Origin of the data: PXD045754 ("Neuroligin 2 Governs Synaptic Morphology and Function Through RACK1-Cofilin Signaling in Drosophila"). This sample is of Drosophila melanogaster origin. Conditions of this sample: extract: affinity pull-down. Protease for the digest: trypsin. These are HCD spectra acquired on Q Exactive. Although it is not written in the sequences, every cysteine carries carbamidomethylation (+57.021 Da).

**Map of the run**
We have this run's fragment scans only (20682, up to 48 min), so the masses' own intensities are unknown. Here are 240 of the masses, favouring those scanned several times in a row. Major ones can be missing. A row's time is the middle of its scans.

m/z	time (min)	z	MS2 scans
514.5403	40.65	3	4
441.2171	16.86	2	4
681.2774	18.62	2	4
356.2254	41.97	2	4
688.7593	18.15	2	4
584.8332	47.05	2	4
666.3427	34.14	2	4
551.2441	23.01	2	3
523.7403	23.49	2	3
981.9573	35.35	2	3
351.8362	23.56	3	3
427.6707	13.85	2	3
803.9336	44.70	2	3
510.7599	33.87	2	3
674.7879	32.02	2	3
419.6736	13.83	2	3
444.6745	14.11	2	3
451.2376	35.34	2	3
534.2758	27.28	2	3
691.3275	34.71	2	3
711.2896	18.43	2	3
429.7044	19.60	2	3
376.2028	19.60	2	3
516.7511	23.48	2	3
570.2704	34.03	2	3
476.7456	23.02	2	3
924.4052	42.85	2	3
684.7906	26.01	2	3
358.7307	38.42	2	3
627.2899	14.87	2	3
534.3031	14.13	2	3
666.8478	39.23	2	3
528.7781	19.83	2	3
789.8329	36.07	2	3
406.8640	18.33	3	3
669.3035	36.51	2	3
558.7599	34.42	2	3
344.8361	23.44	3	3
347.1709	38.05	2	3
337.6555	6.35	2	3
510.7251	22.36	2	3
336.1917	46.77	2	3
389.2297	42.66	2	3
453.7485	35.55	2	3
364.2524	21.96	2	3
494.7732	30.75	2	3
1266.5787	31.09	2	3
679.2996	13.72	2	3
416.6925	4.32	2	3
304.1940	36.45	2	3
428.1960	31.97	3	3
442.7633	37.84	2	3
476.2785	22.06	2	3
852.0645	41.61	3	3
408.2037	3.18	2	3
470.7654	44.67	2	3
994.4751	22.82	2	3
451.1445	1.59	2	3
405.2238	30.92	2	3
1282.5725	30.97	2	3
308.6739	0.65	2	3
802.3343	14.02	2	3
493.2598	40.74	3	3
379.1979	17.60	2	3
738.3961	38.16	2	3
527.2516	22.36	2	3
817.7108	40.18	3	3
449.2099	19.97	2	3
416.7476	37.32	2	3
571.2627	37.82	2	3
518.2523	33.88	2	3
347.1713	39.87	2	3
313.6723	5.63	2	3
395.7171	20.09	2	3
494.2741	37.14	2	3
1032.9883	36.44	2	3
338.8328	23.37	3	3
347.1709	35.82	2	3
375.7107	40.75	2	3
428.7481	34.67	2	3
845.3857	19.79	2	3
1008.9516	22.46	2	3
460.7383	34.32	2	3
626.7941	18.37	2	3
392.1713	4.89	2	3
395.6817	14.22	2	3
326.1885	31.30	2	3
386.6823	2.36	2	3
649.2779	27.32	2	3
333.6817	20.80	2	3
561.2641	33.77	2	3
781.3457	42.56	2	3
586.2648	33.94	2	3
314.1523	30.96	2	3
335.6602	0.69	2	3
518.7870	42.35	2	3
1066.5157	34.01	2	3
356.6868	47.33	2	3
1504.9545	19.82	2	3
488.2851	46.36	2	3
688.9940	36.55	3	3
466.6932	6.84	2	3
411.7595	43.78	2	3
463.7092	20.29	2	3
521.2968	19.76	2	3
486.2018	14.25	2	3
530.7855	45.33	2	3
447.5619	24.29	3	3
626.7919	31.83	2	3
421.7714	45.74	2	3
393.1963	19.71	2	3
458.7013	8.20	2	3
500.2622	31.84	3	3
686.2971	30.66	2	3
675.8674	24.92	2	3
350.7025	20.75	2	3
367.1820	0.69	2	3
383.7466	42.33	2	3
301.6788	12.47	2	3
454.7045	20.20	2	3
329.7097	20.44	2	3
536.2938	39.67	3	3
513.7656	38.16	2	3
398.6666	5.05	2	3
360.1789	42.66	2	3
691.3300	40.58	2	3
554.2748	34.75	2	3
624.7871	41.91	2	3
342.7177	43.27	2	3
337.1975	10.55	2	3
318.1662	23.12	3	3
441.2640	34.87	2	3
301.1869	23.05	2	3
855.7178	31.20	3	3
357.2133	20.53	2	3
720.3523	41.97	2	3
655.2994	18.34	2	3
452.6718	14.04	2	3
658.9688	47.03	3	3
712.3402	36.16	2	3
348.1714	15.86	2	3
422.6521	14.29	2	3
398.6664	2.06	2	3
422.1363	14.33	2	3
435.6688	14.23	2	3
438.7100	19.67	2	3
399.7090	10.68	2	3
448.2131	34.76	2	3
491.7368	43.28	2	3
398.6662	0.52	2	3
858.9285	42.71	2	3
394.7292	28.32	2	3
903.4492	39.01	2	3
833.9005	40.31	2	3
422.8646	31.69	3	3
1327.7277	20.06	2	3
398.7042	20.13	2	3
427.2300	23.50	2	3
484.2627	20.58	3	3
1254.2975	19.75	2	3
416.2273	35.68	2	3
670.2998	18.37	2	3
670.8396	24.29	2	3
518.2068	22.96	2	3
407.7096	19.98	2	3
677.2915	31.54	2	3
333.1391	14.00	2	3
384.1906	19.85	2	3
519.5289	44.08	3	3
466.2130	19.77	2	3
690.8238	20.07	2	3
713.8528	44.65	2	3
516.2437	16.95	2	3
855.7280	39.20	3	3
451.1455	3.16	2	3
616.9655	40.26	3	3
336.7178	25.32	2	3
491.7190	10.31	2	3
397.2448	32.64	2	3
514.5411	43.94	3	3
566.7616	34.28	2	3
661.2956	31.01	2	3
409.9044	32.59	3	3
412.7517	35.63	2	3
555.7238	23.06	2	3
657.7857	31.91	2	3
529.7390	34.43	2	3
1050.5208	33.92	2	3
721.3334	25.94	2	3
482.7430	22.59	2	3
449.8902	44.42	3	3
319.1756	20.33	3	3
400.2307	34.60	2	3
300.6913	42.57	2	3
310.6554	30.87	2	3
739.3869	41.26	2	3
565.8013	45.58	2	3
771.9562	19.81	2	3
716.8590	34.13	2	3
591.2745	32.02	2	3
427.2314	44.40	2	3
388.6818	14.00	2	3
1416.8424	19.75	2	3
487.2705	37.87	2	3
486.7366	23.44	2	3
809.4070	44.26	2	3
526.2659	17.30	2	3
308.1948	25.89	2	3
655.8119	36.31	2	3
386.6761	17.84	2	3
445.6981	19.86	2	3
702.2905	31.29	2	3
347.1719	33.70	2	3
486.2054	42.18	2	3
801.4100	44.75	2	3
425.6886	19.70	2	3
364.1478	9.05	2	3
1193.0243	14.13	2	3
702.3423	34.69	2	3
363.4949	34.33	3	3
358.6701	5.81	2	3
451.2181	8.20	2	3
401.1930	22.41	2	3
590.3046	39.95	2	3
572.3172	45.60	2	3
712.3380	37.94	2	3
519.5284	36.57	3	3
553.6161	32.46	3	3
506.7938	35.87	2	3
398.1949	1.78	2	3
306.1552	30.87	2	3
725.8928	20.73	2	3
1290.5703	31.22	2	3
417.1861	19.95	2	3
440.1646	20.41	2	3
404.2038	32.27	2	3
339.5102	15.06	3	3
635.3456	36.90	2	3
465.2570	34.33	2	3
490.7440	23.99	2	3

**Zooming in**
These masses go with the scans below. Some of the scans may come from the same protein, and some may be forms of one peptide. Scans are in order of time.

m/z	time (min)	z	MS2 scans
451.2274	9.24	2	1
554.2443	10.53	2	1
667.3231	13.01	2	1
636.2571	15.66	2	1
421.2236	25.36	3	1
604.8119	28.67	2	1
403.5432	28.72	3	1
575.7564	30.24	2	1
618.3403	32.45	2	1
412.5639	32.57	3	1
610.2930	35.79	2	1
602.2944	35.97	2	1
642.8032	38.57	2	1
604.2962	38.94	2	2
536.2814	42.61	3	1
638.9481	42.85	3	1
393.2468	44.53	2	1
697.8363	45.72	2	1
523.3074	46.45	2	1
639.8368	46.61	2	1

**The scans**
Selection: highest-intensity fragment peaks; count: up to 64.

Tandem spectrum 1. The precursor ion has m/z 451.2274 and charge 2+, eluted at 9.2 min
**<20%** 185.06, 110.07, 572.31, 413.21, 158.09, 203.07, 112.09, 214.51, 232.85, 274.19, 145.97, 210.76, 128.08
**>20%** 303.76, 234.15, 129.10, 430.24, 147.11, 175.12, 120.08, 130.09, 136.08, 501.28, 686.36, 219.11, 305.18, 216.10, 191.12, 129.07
Top candidate: TNNAAPASR
Posterior probability: 0.99
Source protein: MIP15933p (Eb1-RA, D3DMK3)
Peak annotations: 112.09 = immonium R-NH3; 158.09 = y1-NH3; 175.12 = y1; 216.10 = b2; 413.21 = y4-NH3; 430.24 = y4; 501.28 = y5; 572.31 = y6; 686.36 = y7

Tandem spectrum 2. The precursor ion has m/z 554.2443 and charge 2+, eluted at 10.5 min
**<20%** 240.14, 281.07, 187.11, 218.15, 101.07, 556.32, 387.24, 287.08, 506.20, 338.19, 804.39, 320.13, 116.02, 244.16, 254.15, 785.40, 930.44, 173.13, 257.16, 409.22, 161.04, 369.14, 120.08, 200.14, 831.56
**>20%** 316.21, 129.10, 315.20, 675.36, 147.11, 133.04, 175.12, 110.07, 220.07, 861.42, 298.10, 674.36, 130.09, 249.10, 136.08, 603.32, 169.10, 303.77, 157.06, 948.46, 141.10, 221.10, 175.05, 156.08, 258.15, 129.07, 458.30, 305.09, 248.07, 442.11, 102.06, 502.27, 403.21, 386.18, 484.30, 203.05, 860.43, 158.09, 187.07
Top candidate: CSGEATVNNR
Posterior probability: 0.99
Source protein: LD43819p (Dmel\CG1416, Q9V9Q4)
Peak annotations: 102.06 = immonium E; 133.04 = a1; 158.09 = y1-NH3; 175.12 = y1; 220.07 = a2; 248.07 = b2; 287.08 = b3-H2O; 305.09 = b3; 386.18 = y3-NH3; 403.21 = y3; 502.27 = y4; 603.32 = y5; 674.36 = y6; 785.40 = y7-H2O; 860.43 = y8

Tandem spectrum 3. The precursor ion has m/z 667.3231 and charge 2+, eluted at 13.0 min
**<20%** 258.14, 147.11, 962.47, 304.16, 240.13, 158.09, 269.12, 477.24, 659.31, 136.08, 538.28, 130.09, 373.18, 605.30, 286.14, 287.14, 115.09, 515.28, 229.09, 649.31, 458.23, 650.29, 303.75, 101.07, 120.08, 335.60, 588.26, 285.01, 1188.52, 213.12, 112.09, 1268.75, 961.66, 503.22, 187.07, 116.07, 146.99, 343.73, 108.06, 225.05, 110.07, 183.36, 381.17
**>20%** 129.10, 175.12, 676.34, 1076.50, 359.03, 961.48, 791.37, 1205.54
Top candidate: KEDGLDAQSSQR
Posterior probability: 0.99
Source protein: Intermembrane lipid transfer protein Vps13 (Vps13, A1Z713)
Peak annotations: 101.07 = immonium Q; 112.09 = immonium R-NH3; 158.09 = y1-NH3; 175.12 = y1; 187.07 = int DA; 240.13 = b2-H2O; 258.14 = b2; 269.12 = int AQS-H2O; 287.14 = int AQS; 373.18 = b3; 477.24 = y4; 605.30 = y5; 659.31 = y6-NH3; 676.34 = y6; 791.37 = y7; 961.48 = y9; 1076.50 = y10; 1188.52 = y11-NH3; 1205.54 = y11

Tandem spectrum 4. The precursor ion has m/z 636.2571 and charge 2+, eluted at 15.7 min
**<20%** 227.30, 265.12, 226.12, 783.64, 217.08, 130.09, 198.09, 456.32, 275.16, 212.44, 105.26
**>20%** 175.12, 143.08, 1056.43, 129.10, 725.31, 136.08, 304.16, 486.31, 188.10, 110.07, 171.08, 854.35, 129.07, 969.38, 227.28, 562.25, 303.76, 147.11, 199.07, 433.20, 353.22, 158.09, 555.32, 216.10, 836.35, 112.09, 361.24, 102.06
Top candidate: NTSDEYEEER
Posterior probability: 0.99
Source protein: Signal recognition particle subunit SRP72 (Srp72, Q5BHY9)
Peak annotations: 102.06 = immonium E; 112.09 = immonium R-NH3; 136.08 = immonium Y; 158.09 = y1-NH3; 175.12 = y1; 188.10 = a2; 198.09 = b2-H2O; 199.07 = b2-NH3; 216.10 = b2; 304.16 = y2; 433.20 = y3; 562.25 = y4; 725.31 = y5; 854.35 = y6; 969.38 = y7

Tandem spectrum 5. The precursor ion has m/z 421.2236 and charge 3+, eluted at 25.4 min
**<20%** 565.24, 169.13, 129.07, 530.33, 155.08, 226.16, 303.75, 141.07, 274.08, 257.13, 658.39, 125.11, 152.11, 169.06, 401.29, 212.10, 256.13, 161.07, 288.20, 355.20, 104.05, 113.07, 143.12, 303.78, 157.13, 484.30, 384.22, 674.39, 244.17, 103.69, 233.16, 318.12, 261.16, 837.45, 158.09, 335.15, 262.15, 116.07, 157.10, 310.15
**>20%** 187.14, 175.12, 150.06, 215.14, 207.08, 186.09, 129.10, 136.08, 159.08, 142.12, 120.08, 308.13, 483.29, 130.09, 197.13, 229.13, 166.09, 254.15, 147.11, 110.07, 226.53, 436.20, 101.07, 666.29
Top candidate: KPSAVLTETCR
Posterior probability: 0.99
Source protein: Intermembrane lipid transfer protein Vps13 (Vps13, A1Z713)
Peak annotations: 157.10 = b3²⁺; 158.09 = y1-NH3; 175.12 = y1; 226.16 = b2; 318.12 = y2-NH3; 335.15 = y2; 384.22 = b4; 436.20 = y3; 483.29 = b5; 565.24 = y4; 666.29 = y5

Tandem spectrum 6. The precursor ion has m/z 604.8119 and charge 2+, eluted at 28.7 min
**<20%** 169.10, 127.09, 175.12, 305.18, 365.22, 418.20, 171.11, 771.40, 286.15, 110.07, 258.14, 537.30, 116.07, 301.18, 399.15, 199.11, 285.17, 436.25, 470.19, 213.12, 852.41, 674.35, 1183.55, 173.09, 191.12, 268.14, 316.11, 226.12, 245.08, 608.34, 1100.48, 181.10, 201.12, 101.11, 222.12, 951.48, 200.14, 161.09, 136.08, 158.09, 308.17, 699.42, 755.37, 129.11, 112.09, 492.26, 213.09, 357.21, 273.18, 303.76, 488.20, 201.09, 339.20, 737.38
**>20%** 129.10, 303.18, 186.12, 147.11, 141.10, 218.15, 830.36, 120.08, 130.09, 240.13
Top candidate: KEVDEATAFAK
Posterior probability: 0.99
Source protein: Pyruvate dehydrogenase E1 component subunit alpha (Pdha1, Q7KVX1)
Peak annotations: 101.11 = a1; 120.08 = immonium F; 129.10 = y1-H2O; 130.09 = y1-NH3; 147.11 = y1; 200.14 = y2-H2O; 201.12 = y2-NH3; 218.15 = y2; 240.13 = b2-H2O; 258.14 = b2; 316.11 = int DEA; 339.20 = b3-H2O; 357.21 = b3; 365.22 = y3; 436.25 = y4; 537.30 = y5; 608.34 = y6; 737.38 = y7; 852.41 = y8; 951.48 = y9

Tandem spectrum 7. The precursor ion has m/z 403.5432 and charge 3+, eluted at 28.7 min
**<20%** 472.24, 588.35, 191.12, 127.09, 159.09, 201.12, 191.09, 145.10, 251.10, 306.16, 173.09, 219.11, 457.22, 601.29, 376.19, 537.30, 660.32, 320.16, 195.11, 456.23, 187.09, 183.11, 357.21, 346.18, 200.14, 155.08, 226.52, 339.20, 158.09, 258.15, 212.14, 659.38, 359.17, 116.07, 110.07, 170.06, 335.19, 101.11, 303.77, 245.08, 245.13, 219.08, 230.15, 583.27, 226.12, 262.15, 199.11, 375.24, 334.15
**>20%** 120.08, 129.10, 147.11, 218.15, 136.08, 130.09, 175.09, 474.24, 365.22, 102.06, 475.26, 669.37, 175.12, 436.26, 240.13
The same neutral mass as scan 6, at another charge and at about the same time. The peaks in common include that scan's b2, b3, y1, y2, y3, y4 and y5.
Top candidate: KEVDEATAFAK
Posterior probability: 0.99
Source protein: Pyruvate dehydrogenase E1 component subunit alpha (Pdha1, Q7KVX1)
Peak annotations: 101.11 = a1; 102.06 = immonium E; 120.08 = immonium F; 129.10 = y1-H2O; 130.09 = y1-NH3; 147.11 = y1; 183.11 = y3²⁺; 200.14 = y2-H2O; 201.12 = y2-NH3; 218.15 = y2; 230.15 = a2; 240.13 = b2-H2O; 258.15 = b2; 320.16 = int TAF; 339.20 = b3-H2O; 357.21 = b3; 365.22 = y3; 436.26 = y4; 472.24 = b4; 537.30 = y5; 583.27 = b5-H2O; 601.29 = b5

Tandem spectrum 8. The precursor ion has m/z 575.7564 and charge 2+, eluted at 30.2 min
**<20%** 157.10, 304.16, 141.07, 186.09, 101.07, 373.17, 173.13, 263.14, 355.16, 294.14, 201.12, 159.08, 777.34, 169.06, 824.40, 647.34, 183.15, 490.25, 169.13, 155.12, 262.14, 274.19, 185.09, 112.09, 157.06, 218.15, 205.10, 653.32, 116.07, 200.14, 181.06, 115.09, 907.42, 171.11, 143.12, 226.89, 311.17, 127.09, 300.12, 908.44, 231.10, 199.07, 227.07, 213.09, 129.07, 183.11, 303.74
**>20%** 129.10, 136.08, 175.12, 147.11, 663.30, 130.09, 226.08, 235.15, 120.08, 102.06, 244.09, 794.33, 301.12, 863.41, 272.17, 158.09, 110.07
Top candidate: ENLMTEEER
Posterior probability: 0.90
Source protein: Ran-binding proteins 9/10 homolog (RanBPM, Q4Z8K6)
Peak annotations: 102.06 = a1; 112.09 = immonium R-NH3; 158.09 = y1-NH3; 175.12 = y1; 226.08 = b2-H2O; 227.07 = b2-NH3; 244.09 = b2; 304.16 = y2; 663.30 = y5; 907.42 = y7

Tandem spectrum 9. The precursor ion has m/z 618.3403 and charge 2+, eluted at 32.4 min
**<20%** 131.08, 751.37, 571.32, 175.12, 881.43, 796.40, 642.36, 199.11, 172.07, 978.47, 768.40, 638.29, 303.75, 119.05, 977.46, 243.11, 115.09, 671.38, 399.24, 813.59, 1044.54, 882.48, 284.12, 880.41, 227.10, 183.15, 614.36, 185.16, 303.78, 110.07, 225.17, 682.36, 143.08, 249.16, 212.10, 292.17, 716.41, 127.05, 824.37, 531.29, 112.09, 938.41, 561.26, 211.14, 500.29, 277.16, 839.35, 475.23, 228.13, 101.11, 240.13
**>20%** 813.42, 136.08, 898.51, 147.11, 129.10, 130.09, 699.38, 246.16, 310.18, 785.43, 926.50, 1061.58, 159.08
Top candidate: RLETAAGNLYK
Posterior probability: 0.99
Source protein: Pyruvate dehydrogenase E1 component subunit alpha (Pdha1, Q7KVX1)
Peak annotations: 101.11 = immonium K; 112.09 = immonium R-NH3; 115.09 = int AA-CO; 129.10 = y1-H2O; 130.09 = y1-NH3; 136.08 = immonium Y; 143.08 = int AA; 147.11 = y1; 172.07 = int GN; 228.13 = int NL; 243.11 = int AGN; 277.16 = b5-H2O²⁺; 292.17 = y2-H2O; 310.18 = y2; 399.24 = b3; 475.23 = y9-NH3²⁺; 500.29 = b4; 531.29 = y10-H2O²⁺; 571.32 = b5; 614.36 = a6; 642.36 = b6; 682.36 = b7-NH3; 699.38 = b7; 785.43 = a8; 796.40 = b8-NH3; 813.42 = b8; 898.51 = a9; 926.50 = b9

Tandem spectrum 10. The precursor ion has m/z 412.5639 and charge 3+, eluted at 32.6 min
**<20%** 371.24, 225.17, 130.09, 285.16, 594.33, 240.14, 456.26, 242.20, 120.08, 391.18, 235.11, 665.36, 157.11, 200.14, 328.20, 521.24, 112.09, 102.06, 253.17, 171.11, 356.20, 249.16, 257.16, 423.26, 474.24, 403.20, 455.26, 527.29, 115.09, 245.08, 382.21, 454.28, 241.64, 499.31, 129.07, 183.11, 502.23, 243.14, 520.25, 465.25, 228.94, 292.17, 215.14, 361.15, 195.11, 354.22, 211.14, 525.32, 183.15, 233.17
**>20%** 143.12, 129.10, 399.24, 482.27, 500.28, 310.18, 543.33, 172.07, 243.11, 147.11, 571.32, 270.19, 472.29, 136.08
Same neutral mass as scan 9, in a different charge state and at about the same time. Recurring here: scan 9's b3, b4, b5, y1 and y2.
Top candidate: RLETAAGNLYK
Posterior probability: 0.99
Source protein: Pyruvate dehydrogenase E1 component subunit alpha (Pdha1, Q7KVX1)
Peak annotations: 102.06 = immonium E; 112.09 = immonium R-NH3; 129.10 = y1-H2O; 130.09 = y1-NH3; 136.08 = immonium Y; 147.11 = y1; 241.64 = b4-H2O²⁺; 242.20 = a2; 243.11 = int AGN; 253.17 = b2-NH3; 270.19 = b2; 285.16 = int GNL; 292.17 = y2-H2O; 310.18 = y2; 356.20 = int AGNL; 371.24 = a3; 382.21 = b3-NH3; 399.24 = b3; 423.26 = y3; 472.29 = a4; 482.27 = b4-H2O; 500.28 = b4; 543.33 = a5; 571.32 = b5; 594.33 = y5; 665.36 = y6

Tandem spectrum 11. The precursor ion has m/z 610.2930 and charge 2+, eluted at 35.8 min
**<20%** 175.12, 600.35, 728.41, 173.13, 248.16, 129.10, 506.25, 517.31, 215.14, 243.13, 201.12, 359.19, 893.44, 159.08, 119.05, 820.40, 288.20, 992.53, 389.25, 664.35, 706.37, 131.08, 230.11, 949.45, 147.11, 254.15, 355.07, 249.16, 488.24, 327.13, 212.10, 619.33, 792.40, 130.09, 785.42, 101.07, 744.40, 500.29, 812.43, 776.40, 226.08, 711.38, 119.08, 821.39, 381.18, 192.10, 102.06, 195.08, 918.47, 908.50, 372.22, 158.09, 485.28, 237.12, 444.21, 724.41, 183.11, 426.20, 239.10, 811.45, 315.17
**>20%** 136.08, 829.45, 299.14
Top candidate: YYTQM[+15.9949]QTIR
Posterior probability: 0.99
Source protein: Pyruvate dehydrogenase E1 component subunit alpha (Pdha1, Q7KVX1)
Peak annotations: 101.07 = immonium Q; 136.08 = immonium Y; 158.09 = y1-NH3; 175.12 = y1; 212.10 = int TQ-H2O; 215.14 = int TI; 230.11 = int TQ; 288.20 = y2; 299.14 = a2; 327.13 = b2; 372.22 = y3-NH3; 389.25 = y3; 500.29 = y4-NH3; 517.31 = y4; 600.35 = y5-CH4SO; 664.35 = y5; 728.41 = y6-CH4SO; 792.40 = y6; 829.45 = y7-CH4SO; 893.44 = y7

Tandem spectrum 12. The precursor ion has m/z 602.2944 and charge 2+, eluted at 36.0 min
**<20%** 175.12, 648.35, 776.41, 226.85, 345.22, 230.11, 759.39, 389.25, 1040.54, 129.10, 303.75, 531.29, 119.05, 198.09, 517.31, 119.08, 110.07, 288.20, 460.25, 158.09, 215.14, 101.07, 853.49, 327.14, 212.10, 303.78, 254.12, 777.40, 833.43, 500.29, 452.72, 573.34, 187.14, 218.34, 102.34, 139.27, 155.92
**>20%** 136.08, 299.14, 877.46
Relative to scan 11, this peptide measures about 16.00 Da lighter. Shared peaks include scan 11's b2, y1, y2, y3 and y4. Moved by the same mass: that scan's y5 to 648.35, y6 to 776.41, y7 to 877.46.
Top candidate: YYTQMQTIR
Posterior probability: 0.99
Source protein: Pyruvate dehydrogenase E1 component subunit alpha (Pdha1, Q7KVX1)
Peak annotations: 101.07 = immonium Q; 136.08 = immonium Y; 158.09 = y1-NH3; 175.12 = y1; 187.14 = int TI-CO; 212.10 = int TQ-H2O; 215.14 = int TI; 230.11 = int TQ; 288.20 = y2; 299.14 = a2; 327.14 = b2; 389.25 = y3; 517.31 = y4; 648.35 = y5; 759.39 = y6-NH3; 776.41 = y6; 877.46 = y7

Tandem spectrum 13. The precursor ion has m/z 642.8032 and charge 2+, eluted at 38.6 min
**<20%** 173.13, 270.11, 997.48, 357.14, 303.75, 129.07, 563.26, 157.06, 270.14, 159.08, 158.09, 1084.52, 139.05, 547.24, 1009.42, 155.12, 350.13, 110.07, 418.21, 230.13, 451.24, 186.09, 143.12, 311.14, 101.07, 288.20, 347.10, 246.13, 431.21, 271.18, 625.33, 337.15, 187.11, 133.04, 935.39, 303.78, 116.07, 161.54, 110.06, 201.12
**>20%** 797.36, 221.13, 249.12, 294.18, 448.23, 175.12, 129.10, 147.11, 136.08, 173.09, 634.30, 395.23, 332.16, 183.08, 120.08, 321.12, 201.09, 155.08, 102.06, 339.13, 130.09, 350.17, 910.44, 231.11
Top candidate: EASSIYADCLR
Posterior probability: 0.90
Source protein: Signal recognition particle subunit SRP72 (Srp72, Q5BHY9)
Peak annotations: 102.06 = a1; 133.04 = immonium C(cam); 136.08 = immonium Y; 158.09 = y1-NH3; 173.09 = a2; 175.12 = y1; 183.08 = b2-H2O; 201.09 = b2; 270.11 = b3-H2O; 271.18 = y2-NH3; 288.20 = y2; 347.10 = int ADC; 357.14 = b4-H2O; 431.21 = y3-NH3; 448.23 = y3; 563.26 = y4; 634.30 = y5; 797.36 = y6; 910.44 = y7; 997.48 = y8; 1084.52 = y9

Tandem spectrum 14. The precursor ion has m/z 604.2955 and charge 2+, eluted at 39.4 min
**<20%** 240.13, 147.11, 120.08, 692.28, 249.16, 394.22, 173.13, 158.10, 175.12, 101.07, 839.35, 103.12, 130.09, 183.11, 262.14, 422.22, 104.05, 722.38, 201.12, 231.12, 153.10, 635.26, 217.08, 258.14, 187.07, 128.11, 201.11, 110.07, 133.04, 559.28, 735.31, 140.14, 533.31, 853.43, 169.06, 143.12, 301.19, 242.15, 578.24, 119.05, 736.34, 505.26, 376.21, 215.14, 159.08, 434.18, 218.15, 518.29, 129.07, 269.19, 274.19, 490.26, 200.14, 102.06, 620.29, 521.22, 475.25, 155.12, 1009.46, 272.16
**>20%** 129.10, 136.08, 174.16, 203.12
Top candidate: EGAPMGFGSGAVK
Posterior probability: 0.90
Source protein: MIP15933p (Eb1-RA, D3DMK3)
Peak annotations: 102.06 = a1; 104.05 = immonium M; 120.08 = immonium F; 129.10 = y1-H2O; 130.09 = y1-NH3; 147.11 = y1; 159.08 = a2; 169.06 = b2-H2O; 187.07 = b2; 518.29 = y6; 722.38 = y8; 853.43 = y9

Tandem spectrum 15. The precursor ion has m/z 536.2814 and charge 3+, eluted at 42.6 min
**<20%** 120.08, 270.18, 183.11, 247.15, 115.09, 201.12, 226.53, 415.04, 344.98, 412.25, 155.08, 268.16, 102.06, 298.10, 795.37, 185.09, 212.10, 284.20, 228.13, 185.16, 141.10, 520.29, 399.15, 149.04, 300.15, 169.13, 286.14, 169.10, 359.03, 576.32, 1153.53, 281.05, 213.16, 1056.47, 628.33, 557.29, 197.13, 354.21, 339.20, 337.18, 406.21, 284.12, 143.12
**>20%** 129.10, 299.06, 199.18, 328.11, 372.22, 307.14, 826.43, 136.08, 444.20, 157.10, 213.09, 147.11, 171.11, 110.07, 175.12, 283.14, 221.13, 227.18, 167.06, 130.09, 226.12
Top candidate: ILGVAPDDPTALHCK
Posterior probability: 0.99
Source protein: Signal recognition particle subunit SRP72 (Srp72, Q5BHY9)
Peak annotations: 110.07 = immonium H; 129.10 = y1-H2O; 130.09 = y1-NH3; 147.11 = y1; 199.18 = a2; 227.18 = b2; 228.13 = int GVA; 268.16 = int VAP; 270.18 = int LGV; 284.12 = int APD; 284.20 = b3; 307.14 = y2; 328.11 = int PDD; 399.15 = int APDD; 444.20 = y3; 520.29 = int PTALH; 557.29 = y4; 628.33 = y5; 826.43 = y7; 1056.47 = y9; 1153.53 = y10

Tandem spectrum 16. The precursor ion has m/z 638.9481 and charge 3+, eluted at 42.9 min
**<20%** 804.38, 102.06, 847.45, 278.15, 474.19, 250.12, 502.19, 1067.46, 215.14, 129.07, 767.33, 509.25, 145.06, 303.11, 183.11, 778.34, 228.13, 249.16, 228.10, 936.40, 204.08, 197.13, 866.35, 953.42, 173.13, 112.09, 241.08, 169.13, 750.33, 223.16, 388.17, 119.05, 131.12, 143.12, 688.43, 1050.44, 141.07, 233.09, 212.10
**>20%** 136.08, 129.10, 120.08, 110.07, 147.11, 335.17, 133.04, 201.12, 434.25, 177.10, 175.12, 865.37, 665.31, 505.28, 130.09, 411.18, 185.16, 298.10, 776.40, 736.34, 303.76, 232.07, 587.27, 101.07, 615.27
Top candidate: GFCHLYSGQEACAVGMK
Posterior probability: 0.99
Source protein: Pyruvate dehydrogenase E1 component subunit alpha (Pdha1, Q7KVX1)
Peak annotations: 101.07 = immonium Q; 102.06 = immonium E; 110.07 = immonium H; 120.08 = immonium F; 129.10 = y1-H2O; 130.09 = y1-NH3; 133.04 = immonium C(cam); 136.08 = immonium Y; 145.06 = int SG; 147.11 = y1; 177.10 = a2; 204.08 = int AC-CO; 228.13 = int AVG; 232.07 = int AC; 278.15 = y2; 298.10 = int CH; 303.11 = int ACA; 335.17 = y3; 411.18 = int CHL; 434.25 = y4; 474.19 = a4; 502.19 = b4; 505.28 = y5; 587.27 = a5; 615.27 = b5; 665.31 = y6; 736.34 = y7; 750.33 = a6; 778.34 = b6; 865.37 = b7; 1050.44 = b9

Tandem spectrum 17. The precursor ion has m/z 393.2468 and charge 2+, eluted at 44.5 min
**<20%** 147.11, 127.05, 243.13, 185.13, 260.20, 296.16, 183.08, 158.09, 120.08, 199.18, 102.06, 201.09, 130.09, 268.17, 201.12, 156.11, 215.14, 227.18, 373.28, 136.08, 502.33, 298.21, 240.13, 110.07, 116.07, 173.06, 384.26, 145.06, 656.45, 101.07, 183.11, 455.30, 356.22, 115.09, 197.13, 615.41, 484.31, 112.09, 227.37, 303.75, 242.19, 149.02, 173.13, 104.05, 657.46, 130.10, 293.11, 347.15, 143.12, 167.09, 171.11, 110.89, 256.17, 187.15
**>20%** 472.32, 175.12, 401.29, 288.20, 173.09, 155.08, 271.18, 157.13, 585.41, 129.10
Top candidate: EAIALIR
Posterior probability: 0.90
Other contenders: EAIAIIR (confidence 0.10)
These differ only by I and L, which have the same mass.
Source protein: Activity-regulated cytoskeleton associated protein 1 (Arc1, Q7K1U0) (or a close relative)
Peak annotations, taking the likeliest candidate: 102.06 = a1; 112.09 = immonium R-NH3; 157.13 = int AI-CO; 158.09 = y1-NH3; 173.09 = a2; 175.12 = y1; 183.08 = b2-H2O; 185.13 = int AI; 199.18 = int LI-CO; 201.09 = b2; 227.18 = int LI; 256.17 = int AIA; 271.18 = y2-NH3; 288.20 = y2; 296.16 = b3-H2O; 298.21 = int IAL; 384.26 = y3-NH3; 401.29 = y3; 455.30 = y4-NH3; 472.32 = y4; 585.41 = y5; 656.45 = y6

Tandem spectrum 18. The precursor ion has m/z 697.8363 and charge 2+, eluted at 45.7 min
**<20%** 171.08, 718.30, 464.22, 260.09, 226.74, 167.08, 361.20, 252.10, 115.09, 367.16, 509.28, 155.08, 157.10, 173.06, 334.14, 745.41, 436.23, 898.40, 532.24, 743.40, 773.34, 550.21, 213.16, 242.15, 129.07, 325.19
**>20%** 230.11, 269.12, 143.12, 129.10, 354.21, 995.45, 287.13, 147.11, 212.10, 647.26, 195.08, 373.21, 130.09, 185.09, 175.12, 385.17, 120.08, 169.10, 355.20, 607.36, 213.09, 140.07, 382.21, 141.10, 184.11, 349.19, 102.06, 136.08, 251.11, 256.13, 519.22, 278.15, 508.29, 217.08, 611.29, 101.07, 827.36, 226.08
Top candidate: QTGIPASEFDAMK
Posterior probability: 0.99
Source protein: LD43819p (Dmel\CG1416, Q9V9Q4)
Peak annotations: 101.07 = a1; 102.06 = immonium E; 120.08 = immonium F; 129.10 = y1-H2O; 130.09 = y1-NH3; 147.11 = y1; 212.10 = b2-H2O; 213.09 = b2-NH3; 230.11 = b2; 256.13 = int PAS; 269.12 = b3-H2O; 278.15 = y2; 287.13 = b3; 334.14 = int FDA; 349.19 = y3; 382.21 = b4-H2O; 385.17 = int PASE; 464.22 = y4; 532.24 = int PASEF; 611.29 = y5; 647.26 = int PASEFD; 827.36 = y7; 898.40 = y8; 995.45 = y9

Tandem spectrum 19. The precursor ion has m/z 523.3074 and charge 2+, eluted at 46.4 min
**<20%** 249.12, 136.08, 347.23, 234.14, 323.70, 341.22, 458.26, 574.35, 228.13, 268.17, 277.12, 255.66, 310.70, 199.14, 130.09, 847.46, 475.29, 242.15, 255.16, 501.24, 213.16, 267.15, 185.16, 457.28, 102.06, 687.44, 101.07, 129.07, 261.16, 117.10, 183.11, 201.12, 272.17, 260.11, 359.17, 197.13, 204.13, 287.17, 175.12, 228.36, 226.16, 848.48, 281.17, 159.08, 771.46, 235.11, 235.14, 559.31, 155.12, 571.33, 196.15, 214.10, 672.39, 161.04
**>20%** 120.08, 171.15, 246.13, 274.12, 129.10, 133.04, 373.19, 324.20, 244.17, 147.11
Top candidate: VVCLVQLSK
Posterior probability: 0.99
Source protein: Signal recognition particle subunit SRP72 (Srp72, Q5BHY9)
Peak annotations: 101.07 = immonium Q; 129.10 = y1-H2O; 130.09 = y1-NH3; 133.04 = immonium C(cam); 147.11 = y1; 171.15 = a2; 199.14 = b2; 234.14 = y2; 341.22 = int LVQ; 347.23 = y3; 359.17 = b3; 373.19 = int VCL; 457.28 = y4-H2O; 458.26 = y4-NH3; 475.29 = y4; 501.24 = int CLVQ; 571.33 = b5; 574.35 = y5; 687.44 = y6; 847.46 = y7

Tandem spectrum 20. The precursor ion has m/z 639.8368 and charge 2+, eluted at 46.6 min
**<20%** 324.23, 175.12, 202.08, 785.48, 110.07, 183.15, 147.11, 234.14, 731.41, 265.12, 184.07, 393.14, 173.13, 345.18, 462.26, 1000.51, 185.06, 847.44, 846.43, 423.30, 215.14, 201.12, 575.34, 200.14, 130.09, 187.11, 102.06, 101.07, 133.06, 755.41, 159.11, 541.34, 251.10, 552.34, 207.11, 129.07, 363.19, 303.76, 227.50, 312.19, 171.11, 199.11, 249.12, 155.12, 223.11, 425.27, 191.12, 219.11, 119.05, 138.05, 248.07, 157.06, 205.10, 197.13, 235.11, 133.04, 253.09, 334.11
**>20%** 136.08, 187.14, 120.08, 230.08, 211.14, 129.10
Top candidate: NDYTPLLVESK
Posterior probability: 0.90
Source protein: Intermembrane lipid transfer protein Vps13 (Vps13, A1Z713)
Peak annotations: 102.06 = immonium E; 129.10 = y1-H2O; 130.09 = y1-NH3; 136.08 = immonium Y; 147.11 = y1; 202.08 = a2; 230.08 = b2; 234.14 = y2; 312.19 = int TPL; 324.23 = int PLL; 345.18 = y3-H2O; 363.19 = y3; 393.14 = b3; 423.30 = int PLLV; 462.26 = y4; 552.34 = int PLLVE; 575.34 = y5; 785.48 = y7

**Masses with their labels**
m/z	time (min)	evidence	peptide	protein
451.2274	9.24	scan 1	TNNAAPASR	Eb1-RA
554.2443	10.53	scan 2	CSGEATVNNR	LD43819p (Q9V9Q4)
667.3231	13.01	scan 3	KEDGLDAQSSQR	Vps13
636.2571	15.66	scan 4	NTSDEYEEER	Srp72
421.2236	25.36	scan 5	KPSAVLTETCR	Vps13
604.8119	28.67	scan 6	KEVDEATAFAK	Pdha1
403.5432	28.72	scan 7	KEVDEATAFAK	Pdha1
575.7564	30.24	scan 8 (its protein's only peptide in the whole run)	ENLMTEEER	RanBPM (rests on one peptide)
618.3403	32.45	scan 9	RLETAAGNLYK	Pdha1
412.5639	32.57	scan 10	RLETAAGNLYK	Pdha1
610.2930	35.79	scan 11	YYTQM[+15.9949]QTIR	Pdha1
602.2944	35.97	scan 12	YYTQMQTIR	Pdha1
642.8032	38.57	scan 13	EASSIYADCLR	Srp72
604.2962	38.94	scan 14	EGAPMGFGSGAVK	Eb1-RA
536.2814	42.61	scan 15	ILGVAPDDPTALHCK	Srp72
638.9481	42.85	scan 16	GFCHLYSGQEACAVGMK	Pdha1
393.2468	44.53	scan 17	EAIALIR	Arc1 (or a close relative)
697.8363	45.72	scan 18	QTGIPASEFDAMK	LD43819p (Q9V9Q4)
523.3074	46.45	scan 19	VVCLVQLSK	Srp72
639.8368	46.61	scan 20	NDYTPLLVESK	Vps13

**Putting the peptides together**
- Scans 1 and 14: 2 peptides of MIP15933p (Eb1-RA, D3DMK3). These scans cover residues 158-170 and 211-219 of its 318 residues.
- Scans 2 and 18: 2 peptides of LD43819p (Dmel\CG1416, Q9V9Q4). These scans cover residues 64-73 and 317-329 of its 354 residues.
- Scans 3, 5 and 20: 3 peptides of Intermembrane lipid transfer protein Vps13 (Vps13, A1Z713). These scans cover residues 376-386, 552-562 and 2241-2252 of its 3321 residues.
- Scans 4, 13, 15 and 19: 4 peptides of Signal recognition particle subunit SRP72 (Srp72, Q5BHY9). These scans cover residues 38-61, 137-146 and 237-247 of its 650 residues.
- Scans 6, 7, 9, 10, 11, 12 and 16: 4 peptides of Pyruvate dehydrogenase E1 component subunit alpha (Pdha1, Q7KVX1). These scans cover residues 112-131, 137-153 and 391-401 of its 443 residues.